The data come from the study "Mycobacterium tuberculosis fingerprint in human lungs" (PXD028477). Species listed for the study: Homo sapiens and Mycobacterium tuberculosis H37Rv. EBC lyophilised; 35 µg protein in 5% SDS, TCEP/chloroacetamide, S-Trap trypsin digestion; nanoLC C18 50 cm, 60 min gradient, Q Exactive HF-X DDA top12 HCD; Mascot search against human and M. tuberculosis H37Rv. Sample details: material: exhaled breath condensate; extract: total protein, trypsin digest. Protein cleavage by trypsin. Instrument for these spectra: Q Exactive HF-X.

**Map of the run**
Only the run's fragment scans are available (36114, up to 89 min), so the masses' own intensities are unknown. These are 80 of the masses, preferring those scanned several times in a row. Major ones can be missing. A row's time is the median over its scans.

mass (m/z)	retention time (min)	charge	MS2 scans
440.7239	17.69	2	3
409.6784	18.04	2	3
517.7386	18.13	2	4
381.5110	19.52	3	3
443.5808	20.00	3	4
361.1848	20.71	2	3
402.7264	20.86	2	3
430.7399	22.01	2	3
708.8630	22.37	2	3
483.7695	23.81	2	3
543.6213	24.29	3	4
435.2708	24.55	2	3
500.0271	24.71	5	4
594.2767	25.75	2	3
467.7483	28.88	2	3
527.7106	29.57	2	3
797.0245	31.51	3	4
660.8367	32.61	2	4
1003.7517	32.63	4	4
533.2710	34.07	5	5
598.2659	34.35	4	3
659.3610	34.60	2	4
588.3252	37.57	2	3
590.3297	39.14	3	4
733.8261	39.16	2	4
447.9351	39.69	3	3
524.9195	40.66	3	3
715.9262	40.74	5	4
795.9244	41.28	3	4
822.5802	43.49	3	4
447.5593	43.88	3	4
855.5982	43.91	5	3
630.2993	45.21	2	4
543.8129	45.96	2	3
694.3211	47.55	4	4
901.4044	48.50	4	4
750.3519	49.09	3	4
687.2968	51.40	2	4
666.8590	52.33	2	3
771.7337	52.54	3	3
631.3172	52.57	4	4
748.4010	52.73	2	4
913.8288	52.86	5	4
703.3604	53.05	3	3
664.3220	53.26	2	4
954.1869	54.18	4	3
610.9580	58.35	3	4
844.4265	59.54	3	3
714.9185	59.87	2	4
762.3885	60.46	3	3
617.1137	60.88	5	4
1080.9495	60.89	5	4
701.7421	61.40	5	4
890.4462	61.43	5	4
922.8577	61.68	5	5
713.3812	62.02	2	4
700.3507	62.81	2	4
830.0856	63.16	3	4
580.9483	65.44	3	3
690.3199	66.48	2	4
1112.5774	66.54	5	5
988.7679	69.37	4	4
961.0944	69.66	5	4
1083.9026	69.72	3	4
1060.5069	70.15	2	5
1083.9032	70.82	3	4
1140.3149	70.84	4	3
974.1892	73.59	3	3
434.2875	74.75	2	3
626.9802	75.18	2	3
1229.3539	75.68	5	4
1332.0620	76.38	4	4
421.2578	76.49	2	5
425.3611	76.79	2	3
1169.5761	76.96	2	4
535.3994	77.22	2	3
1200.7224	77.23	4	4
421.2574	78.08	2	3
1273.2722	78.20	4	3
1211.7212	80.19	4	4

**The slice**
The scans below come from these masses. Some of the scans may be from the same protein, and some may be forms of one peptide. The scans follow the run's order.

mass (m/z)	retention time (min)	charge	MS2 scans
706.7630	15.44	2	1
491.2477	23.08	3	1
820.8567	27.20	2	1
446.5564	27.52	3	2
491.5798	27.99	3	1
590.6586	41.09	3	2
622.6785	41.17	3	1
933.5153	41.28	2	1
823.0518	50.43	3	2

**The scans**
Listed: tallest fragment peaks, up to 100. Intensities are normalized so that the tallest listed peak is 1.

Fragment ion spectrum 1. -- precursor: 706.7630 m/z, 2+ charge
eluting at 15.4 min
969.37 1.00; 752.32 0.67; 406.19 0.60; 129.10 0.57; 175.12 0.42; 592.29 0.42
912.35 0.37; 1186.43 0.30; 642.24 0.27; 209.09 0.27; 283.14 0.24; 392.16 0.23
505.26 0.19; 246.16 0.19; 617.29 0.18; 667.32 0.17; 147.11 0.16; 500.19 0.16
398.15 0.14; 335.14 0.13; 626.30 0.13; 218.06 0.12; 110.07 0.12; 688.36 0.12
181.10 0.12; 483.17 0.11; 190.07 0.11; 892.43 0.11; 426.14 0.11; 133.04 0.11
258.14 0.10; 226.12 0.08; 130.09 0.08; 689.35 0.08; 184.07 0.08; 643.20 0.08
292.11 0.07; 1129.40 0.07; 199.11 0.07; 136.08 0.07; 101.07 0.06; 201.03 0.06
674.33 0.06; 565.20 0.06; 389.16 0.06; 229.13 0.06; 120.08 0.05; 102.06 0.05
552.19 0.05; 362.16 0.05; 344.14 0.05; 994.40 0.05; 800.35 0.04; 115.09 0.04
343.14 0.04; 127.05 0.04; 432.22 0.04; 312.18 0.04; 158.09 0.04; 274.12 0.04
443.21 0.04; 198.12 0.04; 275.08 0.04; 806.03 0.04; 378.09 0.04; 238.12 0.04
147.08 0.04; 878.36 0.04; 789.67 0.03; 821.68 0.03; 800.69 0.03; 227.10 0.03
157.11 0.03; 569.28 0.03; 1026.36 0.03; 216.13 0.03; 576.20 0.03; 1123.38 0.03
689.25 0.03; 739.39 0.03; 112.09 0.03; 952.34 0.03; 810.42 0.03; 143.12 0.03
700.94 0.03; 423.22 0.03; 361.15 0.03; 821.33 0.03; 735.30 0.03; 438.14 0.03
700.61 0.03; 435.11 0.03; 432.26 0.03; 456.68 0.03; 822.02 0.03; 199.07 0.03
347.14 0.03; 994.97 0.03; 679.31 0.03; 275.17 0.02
Plausible peptides:
- EPGC(cam)GC(cam)C(cam)SVC(cam)AR [firm]
Fragment ions:
ion	m/z
y1	175.12
y2	246.16
y3	406.19
y4	505.26
y5	592.29
y6	752.32
y7	912.35
y7 2+	456.68
y8	969.37
y9	1129.40
y9 2+	565.20
y10	1186.43
y11 2+	642.24
b2	227.10
y1-H2O	157.11
y1-NH3	158.09
y2-NH3	229.13
y3-NH3	389.16
y6-NH3	735.30
y8-NH3	952.34
b2-H2O	209.09
b4-H2O	426.14
b5-H2O	483.17
b6-H2O	643.20
a1	102.06
a2	199.11
internal-GC(cam)-CO	190.07
internal-GC(cam)	218.06
internal-GC(cam)G	275.08
internal-C(cam)SV	347.14
internal-C(cam)GC(cam)	378.09
internal-GC(cam)GC(cam)	435.11
immonium R-NH3	112.09
immonium C(cam)	133.04

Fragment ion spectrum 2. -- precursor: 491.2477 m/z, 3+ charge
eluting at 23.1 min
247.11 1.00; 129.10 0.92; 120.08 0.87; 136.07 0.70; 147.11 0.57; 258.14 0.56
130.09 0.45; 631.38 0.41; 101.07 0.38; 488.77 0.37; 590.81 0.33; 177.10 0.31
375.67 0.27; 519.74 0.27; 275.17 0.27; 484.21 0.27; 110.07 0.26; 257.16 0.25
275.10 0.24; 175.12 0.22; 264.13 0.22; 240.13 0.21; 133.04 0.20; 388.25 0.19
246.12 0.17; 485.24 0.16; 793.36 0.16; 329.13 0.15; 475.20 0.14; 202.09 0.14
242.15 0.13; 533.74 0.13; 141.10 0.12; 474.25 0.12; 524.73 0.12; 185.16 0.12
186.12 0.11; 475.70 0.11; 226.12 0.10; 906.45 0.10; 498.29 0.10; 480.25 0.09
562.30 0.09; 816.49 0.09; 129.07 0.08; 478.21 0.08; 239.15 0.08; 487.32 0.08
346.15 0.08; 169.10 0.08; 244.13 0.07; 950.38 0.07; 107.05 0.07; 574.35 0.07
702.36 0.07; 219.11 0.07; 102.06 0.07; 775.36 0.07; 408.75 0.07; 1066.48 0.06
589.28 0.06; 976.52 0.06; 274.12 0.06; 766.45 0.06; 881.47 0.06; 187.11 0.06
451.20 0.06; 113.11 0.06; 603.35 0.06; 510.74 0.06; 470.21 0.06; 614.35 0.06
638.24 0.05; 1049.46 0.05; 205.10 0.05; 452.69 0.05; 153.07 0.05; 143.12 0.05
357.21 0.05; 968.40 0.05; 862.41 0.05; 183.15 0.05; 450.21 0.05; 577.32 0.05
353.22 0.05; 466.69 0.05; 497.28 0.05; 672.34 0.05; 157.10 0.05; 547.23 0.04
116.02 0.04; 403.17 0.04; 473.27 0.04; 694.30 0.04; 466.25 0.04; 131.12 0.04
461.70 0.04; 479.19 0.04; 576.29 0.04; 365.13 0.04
Plausible peptides:
- QYGFC(cam)K(cam)GSVIQK [good]
Fragment ions:
ion	m/z
y1	147.11
y2	275.17
y3	388.25
y4	487.32
y5	574.35
y6	631.38
y7	816.49
y7 2+	408.75
y8	976.52
y8 2+	488.77
y9 2+	562.30
y10 2+	590.81
y11 2+	672.34
y1-H2O	129.10
y1-NH3	130.09
y2-H2O	257.16
y2-NH3	258.14
y6-NH3	614.35
y8-NH3 2+	480.25
b2-H2O	274.12
b2-NH3	275.10
b4-H2O	478.21
b4-NH3	479.19
b5-H2O	638.24
b8-NH3	968.40
b8-H2O 2+	484.21
b9-H2O	1066.48
b9-H2O 2+	533.74
a1	101.07
a2	264.13
parent-H2O 3+	485.24
internal-SV-H2O	169.10
internal-GF-CO	177.10
internal-SV	187.11
internal-GF	205.10
internal-GSV-H2O	226.12
internal-IQ	242.15
internal-GSV	244.13
internal-C(cam)K(cam)	346.15
internal-GSVI	357.21
internal-GFC(cam)	365.13
internal-C(cam)K(cam)G	403.17
immonium F	120.08
immonium C(cam)	133.04
immonium Y	136.07

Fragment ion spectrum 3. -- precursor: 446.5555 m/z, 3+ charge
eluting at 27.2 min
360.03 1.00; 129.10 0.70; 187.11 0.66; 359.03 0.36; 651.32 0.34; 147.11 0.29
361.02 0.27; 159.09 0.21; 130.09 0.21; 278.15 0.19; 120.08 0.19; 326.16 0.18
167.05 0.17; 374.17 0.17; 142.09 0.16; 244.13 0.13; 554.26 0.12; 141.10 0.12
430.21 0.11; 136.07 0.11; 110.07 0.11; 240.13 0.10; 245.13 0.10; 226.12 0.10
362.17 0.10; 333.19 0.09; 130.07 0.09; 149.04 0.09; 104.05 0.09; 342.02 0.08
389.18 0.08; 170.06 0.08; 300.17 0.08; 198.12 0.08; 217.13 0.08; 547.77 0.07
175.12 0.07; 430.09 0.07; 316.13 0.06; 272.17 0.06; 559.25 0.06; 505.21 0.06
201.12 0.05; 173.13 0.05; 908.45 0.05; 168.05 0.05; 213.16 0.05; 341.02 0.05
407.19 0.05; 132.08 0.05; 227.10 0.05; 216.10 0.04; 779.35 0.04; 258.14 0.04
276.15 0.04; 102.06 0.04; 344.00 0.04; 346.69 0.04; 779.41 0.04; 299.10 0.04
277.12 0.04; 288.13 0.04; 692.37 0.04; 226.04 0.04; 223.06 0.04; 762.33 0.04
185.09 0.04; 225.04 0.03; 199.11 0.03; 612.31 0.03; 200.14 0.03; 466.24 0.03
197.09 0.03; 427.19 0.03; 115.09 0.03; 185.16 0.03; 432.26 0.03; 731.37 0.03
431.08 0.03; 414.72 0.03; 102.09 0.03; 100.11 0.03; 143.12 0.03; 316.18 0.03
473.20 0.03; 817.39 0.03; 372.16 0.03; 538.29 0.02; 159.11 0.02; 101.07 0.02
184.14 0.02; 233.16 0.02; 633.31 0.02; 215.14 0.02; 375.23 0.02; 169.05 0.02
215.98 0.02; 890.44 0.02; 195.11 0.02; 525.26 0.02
Plausible peptides:
- GK(cm)WEKPFEMK [fair]
Fragment ions:
ion	m/z
y1	147.11
y2	278.15
y3	407.19
y4	554.26
y5	651.32
y5 2+	326.16
y6	779.41
y7	908.45
y8 2+	547.77
b2	244.13
b3	430.21
b4	559.25
b7 2+	466.24
y1-H2O	129.10
y1-NH3	130.09
y3-H2O	389.18
y5-H2O	633.31
y7-H2O	890.44
b2-H2O	226.12
b2-NH3	227.10
internal-PFE	374.17
internal-PFEM	505.21
immonium E	102.06
immonium M	104.05
immonium F	120.08
immonium W	159.09

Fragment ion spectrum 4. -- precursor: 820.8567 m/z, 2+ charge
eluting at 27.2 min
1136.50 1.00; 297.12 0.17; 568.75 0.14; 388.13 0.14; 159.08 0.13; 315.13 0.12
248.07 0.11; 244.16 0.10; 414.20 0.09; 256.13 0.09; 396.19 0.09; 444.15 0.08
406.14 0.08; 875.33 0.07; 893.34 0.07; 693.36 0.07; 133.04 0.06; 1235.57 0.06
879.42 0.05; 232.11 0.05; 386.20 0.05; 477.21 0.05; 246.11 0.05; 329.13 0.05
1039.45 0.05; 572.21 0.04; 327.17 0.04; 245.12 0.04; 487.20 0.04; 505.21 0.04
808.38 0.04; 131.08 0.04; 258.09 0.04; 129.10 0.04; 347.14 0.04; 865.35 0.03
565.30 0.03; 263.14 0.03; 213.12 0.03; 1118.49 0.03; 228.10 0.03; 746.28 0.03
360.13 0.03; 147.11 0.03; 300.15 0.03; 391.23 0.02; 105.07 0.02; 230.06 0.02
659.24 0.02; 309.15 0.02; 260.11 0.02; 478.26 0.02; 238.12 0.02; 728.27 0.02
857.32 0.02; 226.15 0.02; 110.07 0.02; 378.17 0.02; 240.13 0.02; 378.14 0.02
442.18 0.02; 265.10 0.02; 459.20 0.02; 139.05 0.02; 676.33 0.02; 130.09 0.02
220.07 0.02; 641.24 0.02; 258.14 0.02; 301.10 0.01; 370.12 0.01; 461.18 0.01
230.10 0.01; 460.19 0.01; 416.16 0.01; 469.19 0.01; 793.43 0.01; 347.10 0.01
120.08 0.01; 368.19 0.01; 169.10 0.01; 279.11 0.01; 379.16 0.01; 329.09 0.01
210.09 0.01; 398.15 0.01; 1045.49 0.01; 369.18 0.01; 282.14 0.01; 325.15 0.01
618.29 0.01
Plausible peptides:
- SASC(cam)VPC(cam)ADQSSFPK [firm]
Fragment ions:
ion	m/z
y1	147.11
y2	244.16
y3	391.23
y4	478.26
y5	565.30
y6	693.36
y7	808.38
y8	879.42
y9	1039.45
y10	1136.50
y10 2+	568.75
y11	1235.57
y11 2+	618.29
b2	159.08
b3	246.11
b4	406.14
b5	505.21
y1-H2O	129.10
y1-NH3	130.09
y2-H2O	226.15
y6-NH3	676.33
y10-H2O	1118.49
b3-H2O	228.10
b4-H2O	388.13
b5-H2O	487.20
a2	131.08
a4	378.14
a5	477.21
internal-SC(cam)-CO	220.07
internal-SC(cam)-H2O	230.06
internal-PC(cam)-CO	230.10
internal-C(cam)V-CO	232.11
internal-SC(cam)	248.07
internal-PC(cam)	258.09
internal-C(cam)V	260.11
internal-ADQ	315.13
internal-PC(cam)A	329.13
internal-C(cam)AD	347.10
internal-SC(cam)V	347.14
internal-PC(cam)AD	444.15
internal-PC(cam)ADQ	572.21
internal-PC(cam)ADQS	659.24
immonium F	120.08
immonium C(cam)	133.04

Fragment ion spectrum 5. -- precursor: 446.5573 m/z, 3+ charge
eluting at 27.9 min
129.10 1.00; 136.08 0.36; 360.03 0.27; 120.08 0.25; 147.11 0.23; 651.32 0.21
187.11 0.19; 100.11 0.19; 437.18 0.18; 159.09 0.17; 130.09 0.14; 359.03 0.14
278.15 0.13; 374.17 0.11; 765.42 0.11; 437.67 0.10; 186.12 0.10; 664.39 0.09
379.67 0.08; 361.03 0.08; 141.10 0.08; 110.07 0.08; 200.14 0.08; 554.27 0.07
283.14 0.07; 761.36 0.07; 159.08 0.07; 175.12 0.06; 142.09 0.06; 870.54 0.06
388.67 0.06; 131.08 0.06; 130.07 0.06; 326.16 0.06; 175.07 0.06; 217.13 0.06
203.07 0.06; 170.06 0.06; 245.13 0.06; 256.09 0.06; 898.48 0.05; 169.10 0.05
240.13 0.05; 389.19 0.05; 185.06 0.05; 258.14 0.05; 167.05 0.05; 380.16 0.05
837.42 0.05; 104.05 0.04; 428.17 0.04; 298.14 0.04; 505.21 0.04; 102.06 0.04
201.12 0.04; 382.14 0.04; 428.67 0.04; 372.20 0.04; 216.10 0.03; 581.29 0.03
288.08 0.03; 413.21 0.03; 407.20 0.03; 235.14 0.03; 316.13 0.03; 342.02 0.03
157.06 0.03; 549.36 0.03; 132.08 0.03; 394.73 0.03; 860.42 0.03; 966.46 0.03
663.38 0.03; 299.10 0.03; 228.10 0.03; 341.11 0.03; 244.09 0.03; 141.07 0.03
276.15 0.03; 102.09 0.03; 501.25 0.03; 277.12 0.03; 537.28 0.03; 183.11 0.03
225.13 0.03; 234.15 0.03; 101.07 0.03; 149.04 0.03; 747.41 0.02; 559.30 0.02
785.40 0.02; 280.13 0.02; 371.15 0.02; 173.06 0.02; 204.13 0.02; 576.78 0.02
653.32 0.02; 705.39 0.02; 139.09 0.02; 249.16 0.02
Plausible peptides:
- GKWEK(cm)PFEMK [fair]
Fragment ions:
ion	m/z
y1	147.11
y2	278.15
y3	407.20
y4	554.27
y5	651.32
y5 2+	326.16
y6	837.42
y7	966.46
y8 2+	576.78
b2	186.12
b3	372.20
b4	501.25
y1-H2O	129.10
y1-NH3	130.09
y3-H2O	389.19
b2-NH3	169.10
internal-PFE	374.17
internal-PFEM	505.21
immonium E	102.06
immonium M	104.05
immonium F	120.08
immonium W	159.09

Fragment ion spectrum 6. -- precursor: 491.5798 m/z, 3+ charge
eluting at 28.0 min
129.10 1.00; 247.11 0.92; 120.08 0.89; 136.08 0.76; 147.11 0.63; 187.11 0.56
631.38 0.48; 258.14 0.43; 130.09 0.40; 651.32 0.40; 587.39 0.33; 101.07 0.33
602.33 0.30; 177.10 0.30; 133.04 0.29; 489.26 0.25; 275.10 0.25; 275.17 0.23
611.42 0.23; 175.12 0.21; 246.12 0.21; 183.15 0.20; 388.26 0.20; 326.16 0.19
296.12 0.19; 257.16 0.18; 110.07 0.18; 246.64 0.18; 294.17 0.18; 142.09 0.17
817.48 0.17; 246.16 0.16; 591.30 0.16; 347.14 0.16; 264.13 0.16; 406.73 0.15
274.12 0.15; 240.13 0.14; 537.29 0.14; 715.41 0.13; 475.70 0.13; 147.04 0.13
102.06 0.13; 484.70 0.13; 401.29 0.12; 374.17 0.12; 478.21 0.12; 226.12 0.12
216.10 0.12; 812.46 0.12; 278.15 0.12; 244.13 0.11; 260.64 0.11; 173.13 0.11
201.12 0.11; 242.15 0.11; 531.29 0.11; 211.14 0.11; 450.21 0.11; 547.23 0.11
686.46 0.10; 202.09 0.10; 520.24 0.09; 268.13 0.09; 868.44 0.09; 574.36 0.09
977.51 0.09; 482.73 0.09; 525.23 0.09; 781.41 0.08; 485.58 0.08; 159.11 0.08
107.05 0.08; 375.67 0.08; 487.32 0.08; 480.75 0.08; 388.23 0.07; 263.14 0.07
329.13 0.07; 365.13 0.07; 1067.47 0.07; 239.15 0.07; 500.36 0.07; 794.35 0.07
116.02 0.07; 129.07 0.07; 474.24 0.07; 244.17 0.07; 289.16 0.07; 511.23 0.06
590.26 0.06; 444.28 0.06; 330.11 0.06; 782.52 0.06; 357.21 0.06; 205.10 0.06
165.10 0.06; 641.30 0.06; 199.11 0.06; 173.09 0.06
Against scan 2, this peptide measures about 1.00 Da heavier. The peaks in common include scan 2's y1, y2, y3, y4, y5 and y6. Moved by the same mass, divided by the ion's charge: scan 2's y7 to 817.48, y8 to 977.51, y8 2+ to 489.26, y10 2+ to 591.30.
Plausible peptides:
- QYGFC(cam)K(cm)GSVIQK [fair]
Fragment ions:
ion	m/z
y1	147.11
y2	275.17
y3	388.26
y4	487.32
y4 2+	244.17
y5	574.36
y6	631.38
y7	817.48
y8	977.51
y8 2+	489.26
y10 2+	591.30
y1-H2O	129.10
y1-NH3	130.09
y2-H2O	257.16
y2-NH3	258.14
y8-NH3 2+	480.75
b2-H2O	274.12
b2-NH3	275.10
b4-H2O	478.21
b8-H2O 2+	484.70
b9-H2O	1067.47
a1	101.07
a2	264.13
parent-H2O 3+	485.58
internal-GSV-H2O	226.12
internal-GSV	244.13
internal-GSVI	357.21
internal-GFC(cam)	365.13
immonium F	120.08
immonium C(cam)	133.04
immonium Y	136.08

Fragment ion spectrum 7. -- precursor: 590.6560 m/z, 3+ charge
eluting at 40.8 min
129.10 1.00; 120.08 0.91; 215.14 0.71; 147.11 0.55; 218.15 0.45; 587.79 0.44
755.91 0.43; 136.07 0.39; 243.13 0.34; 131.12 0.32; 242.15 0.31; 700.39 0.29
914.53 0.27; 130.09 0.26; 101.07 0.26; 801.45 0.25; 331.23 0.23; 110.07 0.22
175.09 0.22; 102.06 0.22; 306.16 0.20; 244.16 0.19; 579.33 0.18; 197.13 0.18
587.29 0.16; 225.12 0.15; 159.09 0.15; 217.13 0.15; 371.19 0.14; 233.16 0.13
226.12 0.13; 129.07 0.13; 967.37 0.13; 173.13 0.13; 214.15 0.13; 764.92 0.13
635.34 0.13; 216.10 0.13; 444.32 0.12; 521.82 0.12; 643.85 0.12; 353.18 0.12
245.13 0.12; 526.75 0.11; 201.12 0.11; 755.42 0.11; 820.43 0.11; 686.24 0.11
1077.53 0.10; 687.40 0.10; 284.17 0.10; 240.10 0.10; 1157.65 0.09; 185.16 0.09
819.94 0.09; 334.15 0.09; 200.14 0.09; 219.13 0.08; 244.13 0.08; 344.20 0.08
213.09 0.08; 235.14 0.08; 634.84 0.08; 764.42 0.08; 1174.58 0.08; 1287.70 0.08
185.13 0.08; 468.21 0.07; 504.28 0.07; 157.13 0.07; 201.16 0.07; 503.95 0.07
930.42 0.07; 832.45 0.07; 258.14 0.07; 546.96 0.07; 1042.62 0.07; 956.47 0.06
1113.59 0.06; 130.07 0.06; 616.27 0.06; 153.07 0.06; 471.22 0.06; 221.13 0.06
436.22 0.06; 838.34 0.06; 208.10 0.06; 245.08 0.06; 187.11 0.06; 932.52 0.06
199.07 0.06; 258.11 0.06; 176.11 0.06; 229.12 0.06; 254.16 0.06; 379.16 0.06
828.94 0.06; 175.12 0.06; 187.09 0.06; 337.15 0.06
Plausible peptides:
- LQQ(deam)LEDKLNNELLAK [good]
- LQ(deam)QLEDKLNNELLAK [speculative]
Too few site-determining ions to place the modification firmly.
Fragment ions (first sequence):
ion	m/z
y1	147.11
y2	218.15
y3	331.23
y4	444.32
y6	687.40
y7	801.45
y8	914.53
y9	1042.62
y9 2+	521.82
y10	1157.65
y10 2+	579.33
y11 2+	643.85
y12 2+	700.39
y14 2+	828.94
b2	242.15
b3	371.19
y1-H2O	129.10
y1-NH3	130.09
y2-H2O	200.14
y2-NH3	201.12
y11-H2O 2+	634.84
y13-H2O 2+	755.91
y14-H2O 2+	819.94
y14-NH3 2+	820.43
b2-NH3	225.12
b3-H2O	353.18
a2	214.15
internal-LNNE	471.22
immonium Q	101.07
immonium E	102.06

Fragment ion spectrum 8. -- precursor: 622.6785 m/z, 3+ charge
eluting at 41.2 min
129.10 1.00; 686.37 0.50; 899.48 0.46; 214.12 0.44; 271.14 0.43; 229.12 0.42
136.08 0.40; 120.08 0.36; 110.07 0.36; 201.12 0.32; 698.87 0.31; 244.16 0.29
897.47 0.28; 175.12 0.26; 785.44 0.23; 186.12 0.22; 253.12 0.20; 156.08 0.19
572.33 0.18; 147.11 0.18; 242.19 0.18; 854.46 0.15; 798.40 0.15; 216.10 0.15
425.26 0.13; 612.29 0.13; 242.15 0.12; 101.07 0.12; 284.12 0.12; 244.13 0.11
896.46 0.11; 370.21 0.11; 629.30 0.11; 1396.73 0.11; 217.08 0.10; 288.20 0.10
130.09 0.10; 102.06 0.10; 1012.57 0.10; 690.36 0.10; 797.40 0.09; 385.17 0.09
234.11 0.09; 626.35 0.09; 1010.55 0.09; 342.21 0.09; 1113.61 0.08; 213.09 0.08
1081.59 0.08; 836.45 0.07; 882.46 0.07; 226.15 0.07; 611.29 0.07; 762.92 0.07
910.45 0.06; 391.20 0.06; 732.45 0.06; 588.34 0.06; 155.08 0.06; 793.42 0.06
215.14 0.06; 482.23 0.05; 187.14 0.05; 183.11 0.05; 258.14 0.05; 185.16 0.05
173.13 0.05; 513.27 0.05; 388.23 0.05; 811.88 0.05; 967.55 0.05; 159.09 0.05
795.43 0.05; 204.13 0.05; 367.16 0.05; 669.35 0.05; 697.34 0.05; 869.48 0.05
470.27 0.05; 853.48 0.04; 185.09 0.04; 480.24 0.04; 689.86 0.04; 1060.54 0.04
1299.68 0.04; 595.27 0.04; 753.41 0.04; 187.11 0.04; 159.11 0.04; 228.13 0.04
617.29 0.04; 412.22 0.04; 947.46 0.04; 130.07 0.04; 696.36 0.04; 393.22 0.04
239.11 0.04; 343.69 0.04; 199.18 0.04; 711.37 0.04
Plausible peptides:
- VELKPGETLNVNFHLR [firm]
Fragment ions:
ion	m/z
y1	175.12
y2	288.20
y3	425.26
y4	572.33
y5	686.37
y5 2+	343.69
y6	785.44
y6 2+	393.22
y7	899.48
y8	1012.57
y9	1113.61
y11	1299.68
y12	1396.73
y12 2+	698.87
y13 2+	762.92
b2	229.12
b7	753.41
b8	854.46
b9	967.55
b10	1081.59
y5-NH3	669.35
y7-NH3	882.46
y12-H2O 2+	689.86
y12-NH3 2+	690.36
b8-H2O	836.45
a2	201.12
internal-PGE	284.12
internal-PGET	385.17
internal-KPGE	412.22
internal-PGETLN	612.29
immonium E	102.06
immonium H	110.07
immonium F	120.08

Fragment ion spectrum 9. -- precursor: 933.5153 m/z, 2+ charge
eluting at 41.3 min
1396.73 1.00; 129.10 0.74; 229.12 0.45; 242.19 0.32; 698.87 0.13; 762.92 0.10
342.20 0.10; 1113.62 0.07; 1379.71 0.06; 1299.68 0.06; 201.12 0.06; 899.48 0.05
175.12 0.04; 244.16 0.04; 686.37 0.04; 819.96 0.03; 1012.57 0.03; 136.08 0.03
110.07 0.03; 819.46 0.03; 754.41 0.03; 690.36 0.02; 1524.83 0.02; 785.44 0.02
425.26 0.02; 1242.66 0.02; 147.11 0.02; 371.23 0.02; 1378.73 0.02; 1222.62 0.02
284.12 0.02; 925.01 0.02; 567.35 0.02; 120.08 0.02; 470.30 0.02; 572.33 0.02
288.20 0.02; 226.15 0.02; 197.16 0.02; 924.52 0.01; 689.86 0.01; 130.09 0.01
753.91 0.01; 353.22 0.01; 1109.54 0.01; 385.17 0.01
Same neutral mass as scan 8, at another charge and at about the same time. Shared peaks include that scan's y6, y7, y8, y9, y11, y12, y12 2+ and y13 2+.
Plausible peptides:
- VELKPGETLNVNFHLR [firm]
Fragment ions:
ion	m/z
y1	175.12
y2	288.20
y3	425.26
y4	572.33
y5	686.37
y6	785.44
y7	899.48
y8	1012.57
y9	1113.62
y10	1242.66
y11	1299.68
y12	1396.73
y12 2+	698.87
y13	1524.83
y13 2+	762.92
y14 2+	819.46
b2	229.12
b3	342.20
b4	470.30
b5	567.35
y12-H2O	1378.73
y12-NH3	1379.71
y12-H2O 2+	689.86
y12-NH3 2+	690.36
y13-H2O 2+	753.91
y13-NH3 2+	754.41
a2	201.12
parent-H2O 2+	924.52
parent-NH3 2+	925.01
internal-KP	226.15
internal-LK	242.19
internal-PGE	284.12
internal-ELK-H2O	353.22
internal-ELK	371.23
internal-PGET	385.17
immonium H	110.07
immonium F	120.08
y14 2+ 13C	819.96

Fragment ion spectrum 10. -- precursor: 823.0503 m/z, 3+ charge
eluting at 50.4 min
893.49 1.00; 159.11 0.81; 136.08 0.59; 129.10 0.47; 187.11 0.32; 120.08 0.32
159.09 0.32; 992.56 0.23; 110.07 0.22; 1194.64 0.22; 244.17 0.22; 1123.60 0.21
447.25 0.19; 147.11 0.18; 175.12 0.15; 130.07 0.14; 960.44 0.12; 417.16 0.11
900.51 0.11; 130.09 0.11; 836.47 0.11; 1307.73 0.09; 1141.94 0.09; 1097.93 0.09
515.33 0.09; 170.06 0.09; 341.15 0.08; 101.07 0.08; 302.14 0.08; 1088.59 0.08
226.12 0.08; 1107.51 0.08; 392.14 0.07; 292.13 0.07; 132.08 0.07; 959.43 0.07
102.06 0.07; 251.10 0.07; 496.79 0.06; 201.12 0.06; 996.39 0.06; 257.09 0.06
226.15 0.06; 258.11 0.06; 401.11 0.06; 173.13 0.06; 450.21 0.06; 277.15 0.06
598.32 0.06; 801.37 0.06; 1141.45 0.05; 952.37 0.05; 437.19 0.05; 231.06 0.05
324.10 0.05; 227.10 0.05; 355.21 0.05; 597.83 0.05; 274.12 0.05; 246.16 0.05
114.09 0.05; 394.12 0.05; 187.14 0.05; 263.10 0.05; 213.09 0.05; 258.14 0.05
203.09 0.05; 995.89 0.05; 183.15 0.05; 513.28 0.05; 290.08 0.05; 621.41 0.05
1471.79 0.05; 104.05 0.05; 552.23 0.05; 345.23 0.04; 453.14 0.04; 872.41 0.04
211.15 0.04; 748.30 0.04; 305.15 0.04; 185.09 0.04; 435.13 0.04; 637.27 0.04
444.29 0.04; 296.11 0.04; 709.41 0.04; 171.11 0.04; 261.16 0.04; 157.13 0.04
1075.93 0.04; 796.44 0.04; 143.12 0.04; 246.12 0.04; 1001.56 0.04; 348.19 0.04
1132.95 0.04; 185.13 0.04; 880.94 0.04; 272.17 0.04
Plausible peptides:
- SVDDYQEC(cam)YLAMVPSH(cam)AVVAR [good]
Fragment ions:
ion	m/z
y1	175.12
y2	246.16
y3	345.23
y4	444.29
y5	515.33
y6	709.41
y6 2+	355.21
y7	796.44
y8	893.49
y8 2+	447.25
y9	992.56
y9 2+	496.79
y10	1123.60
y11	1194.64
y11 2+	597.83
y12	1307.73
b2	187.11
b3	302.14
b4	417.16
a2	159.11
internal-AV-CO	143.12
internal-LA-CO	157.13
internal-AV	171.11
internal-PS	185.09
internal-LA	185.13
internal-AM	203.09
internal-DD	231.06
internal-QE	258.11
internal-YL	277.15
internal-EC(cam)	290.08
internal-YQ	292.13
internal-C(cam)Y-CO	296.11
internal-C(cam)Y	324.10
internal-YLA	348.19
internal-DDY	394.12
internal-EC(cam)Y-H2O	435.13
internal-C(cam)YL	437.19
internal-PSH(cam)A	450.21
internal-EC(cam)Y	453.14
immonium Q	101.07
immonium E	102.06
immonium M	104.05
immonium H	110.07
immonium Y	136.08
y11 2+ 13C	598.32

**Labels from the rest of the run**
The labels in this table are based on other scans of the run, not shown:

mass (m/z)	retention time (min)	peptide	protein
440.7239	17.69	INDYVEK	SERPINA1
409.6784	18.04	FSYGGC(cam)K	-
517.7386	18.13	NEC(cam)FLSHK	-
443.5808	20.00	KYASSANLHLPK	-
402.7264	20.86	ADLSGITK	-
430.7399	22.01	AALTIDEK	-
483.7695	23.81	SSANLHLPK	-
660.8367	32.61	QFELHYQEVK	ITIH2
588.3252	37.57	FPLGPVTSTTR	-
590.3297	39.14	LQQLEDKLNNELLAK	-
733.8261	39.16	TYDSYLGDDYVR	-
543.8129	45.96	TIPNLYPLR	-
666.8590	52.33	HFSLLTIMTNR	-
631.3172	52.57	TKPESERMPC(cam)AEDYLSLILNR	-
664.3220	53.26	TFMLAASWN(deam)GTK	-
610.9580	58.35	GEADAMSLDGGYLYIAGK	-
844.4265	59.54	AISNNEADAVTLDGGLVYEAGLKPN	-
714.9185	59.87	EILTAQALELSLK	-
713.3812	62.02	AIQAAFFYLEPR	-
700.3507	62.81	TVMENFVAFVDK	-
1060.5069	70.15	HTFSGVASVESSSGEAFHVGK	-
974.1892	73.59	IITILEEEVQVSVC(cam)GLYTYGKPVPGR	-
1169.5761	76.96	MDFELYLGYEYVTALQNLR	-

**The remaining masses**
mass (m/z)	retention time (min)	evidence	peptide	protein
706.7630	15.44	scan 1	EPGC(cam)GC(cam)C(cam)SVC(cam)AR	IGFBP2
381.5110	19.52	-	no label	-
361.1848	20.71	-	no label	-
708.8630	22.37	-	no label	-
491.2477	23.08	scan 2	QYGFC(cam)K(cam)GSVIQK	-
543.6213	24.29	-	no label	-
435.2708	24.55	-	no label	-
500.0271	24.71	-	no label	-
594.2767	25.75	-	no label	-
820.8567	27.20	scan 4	SASC(cam)VPC(cam)ADQSSFPK	-
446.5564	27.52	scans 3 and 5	GKWEK(cm)PFEMK (uncertain)	-
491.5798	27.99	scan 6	QYGFC(cam)K(cm)GSVIQK (uncertain)	-
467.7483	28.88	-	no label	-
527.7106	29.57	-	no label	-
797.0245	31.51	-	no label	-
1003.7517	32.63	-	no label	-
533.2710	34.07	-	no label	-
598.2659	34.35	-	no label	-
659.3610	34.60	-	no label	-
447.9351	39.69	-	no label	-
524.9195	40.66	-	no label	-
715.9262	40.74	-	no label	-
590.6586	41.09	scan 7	LQQ(deam)LEDKLNNELLAK (site uncertain)	-
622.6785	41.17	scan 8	VELKPGETLNVNFHLR	-
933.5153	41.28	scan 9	VELKPGETLNVNFHLR	-
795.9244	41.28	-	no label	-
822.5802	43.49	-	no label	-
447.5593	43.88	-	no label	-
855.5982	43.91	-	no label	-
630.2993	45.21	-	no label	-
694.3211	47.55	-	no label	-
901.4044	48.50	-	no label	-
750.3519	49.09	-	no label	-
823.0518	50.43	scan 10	SVDDYQEC(cam)YLAMVPSH(cam)AVVAR	-
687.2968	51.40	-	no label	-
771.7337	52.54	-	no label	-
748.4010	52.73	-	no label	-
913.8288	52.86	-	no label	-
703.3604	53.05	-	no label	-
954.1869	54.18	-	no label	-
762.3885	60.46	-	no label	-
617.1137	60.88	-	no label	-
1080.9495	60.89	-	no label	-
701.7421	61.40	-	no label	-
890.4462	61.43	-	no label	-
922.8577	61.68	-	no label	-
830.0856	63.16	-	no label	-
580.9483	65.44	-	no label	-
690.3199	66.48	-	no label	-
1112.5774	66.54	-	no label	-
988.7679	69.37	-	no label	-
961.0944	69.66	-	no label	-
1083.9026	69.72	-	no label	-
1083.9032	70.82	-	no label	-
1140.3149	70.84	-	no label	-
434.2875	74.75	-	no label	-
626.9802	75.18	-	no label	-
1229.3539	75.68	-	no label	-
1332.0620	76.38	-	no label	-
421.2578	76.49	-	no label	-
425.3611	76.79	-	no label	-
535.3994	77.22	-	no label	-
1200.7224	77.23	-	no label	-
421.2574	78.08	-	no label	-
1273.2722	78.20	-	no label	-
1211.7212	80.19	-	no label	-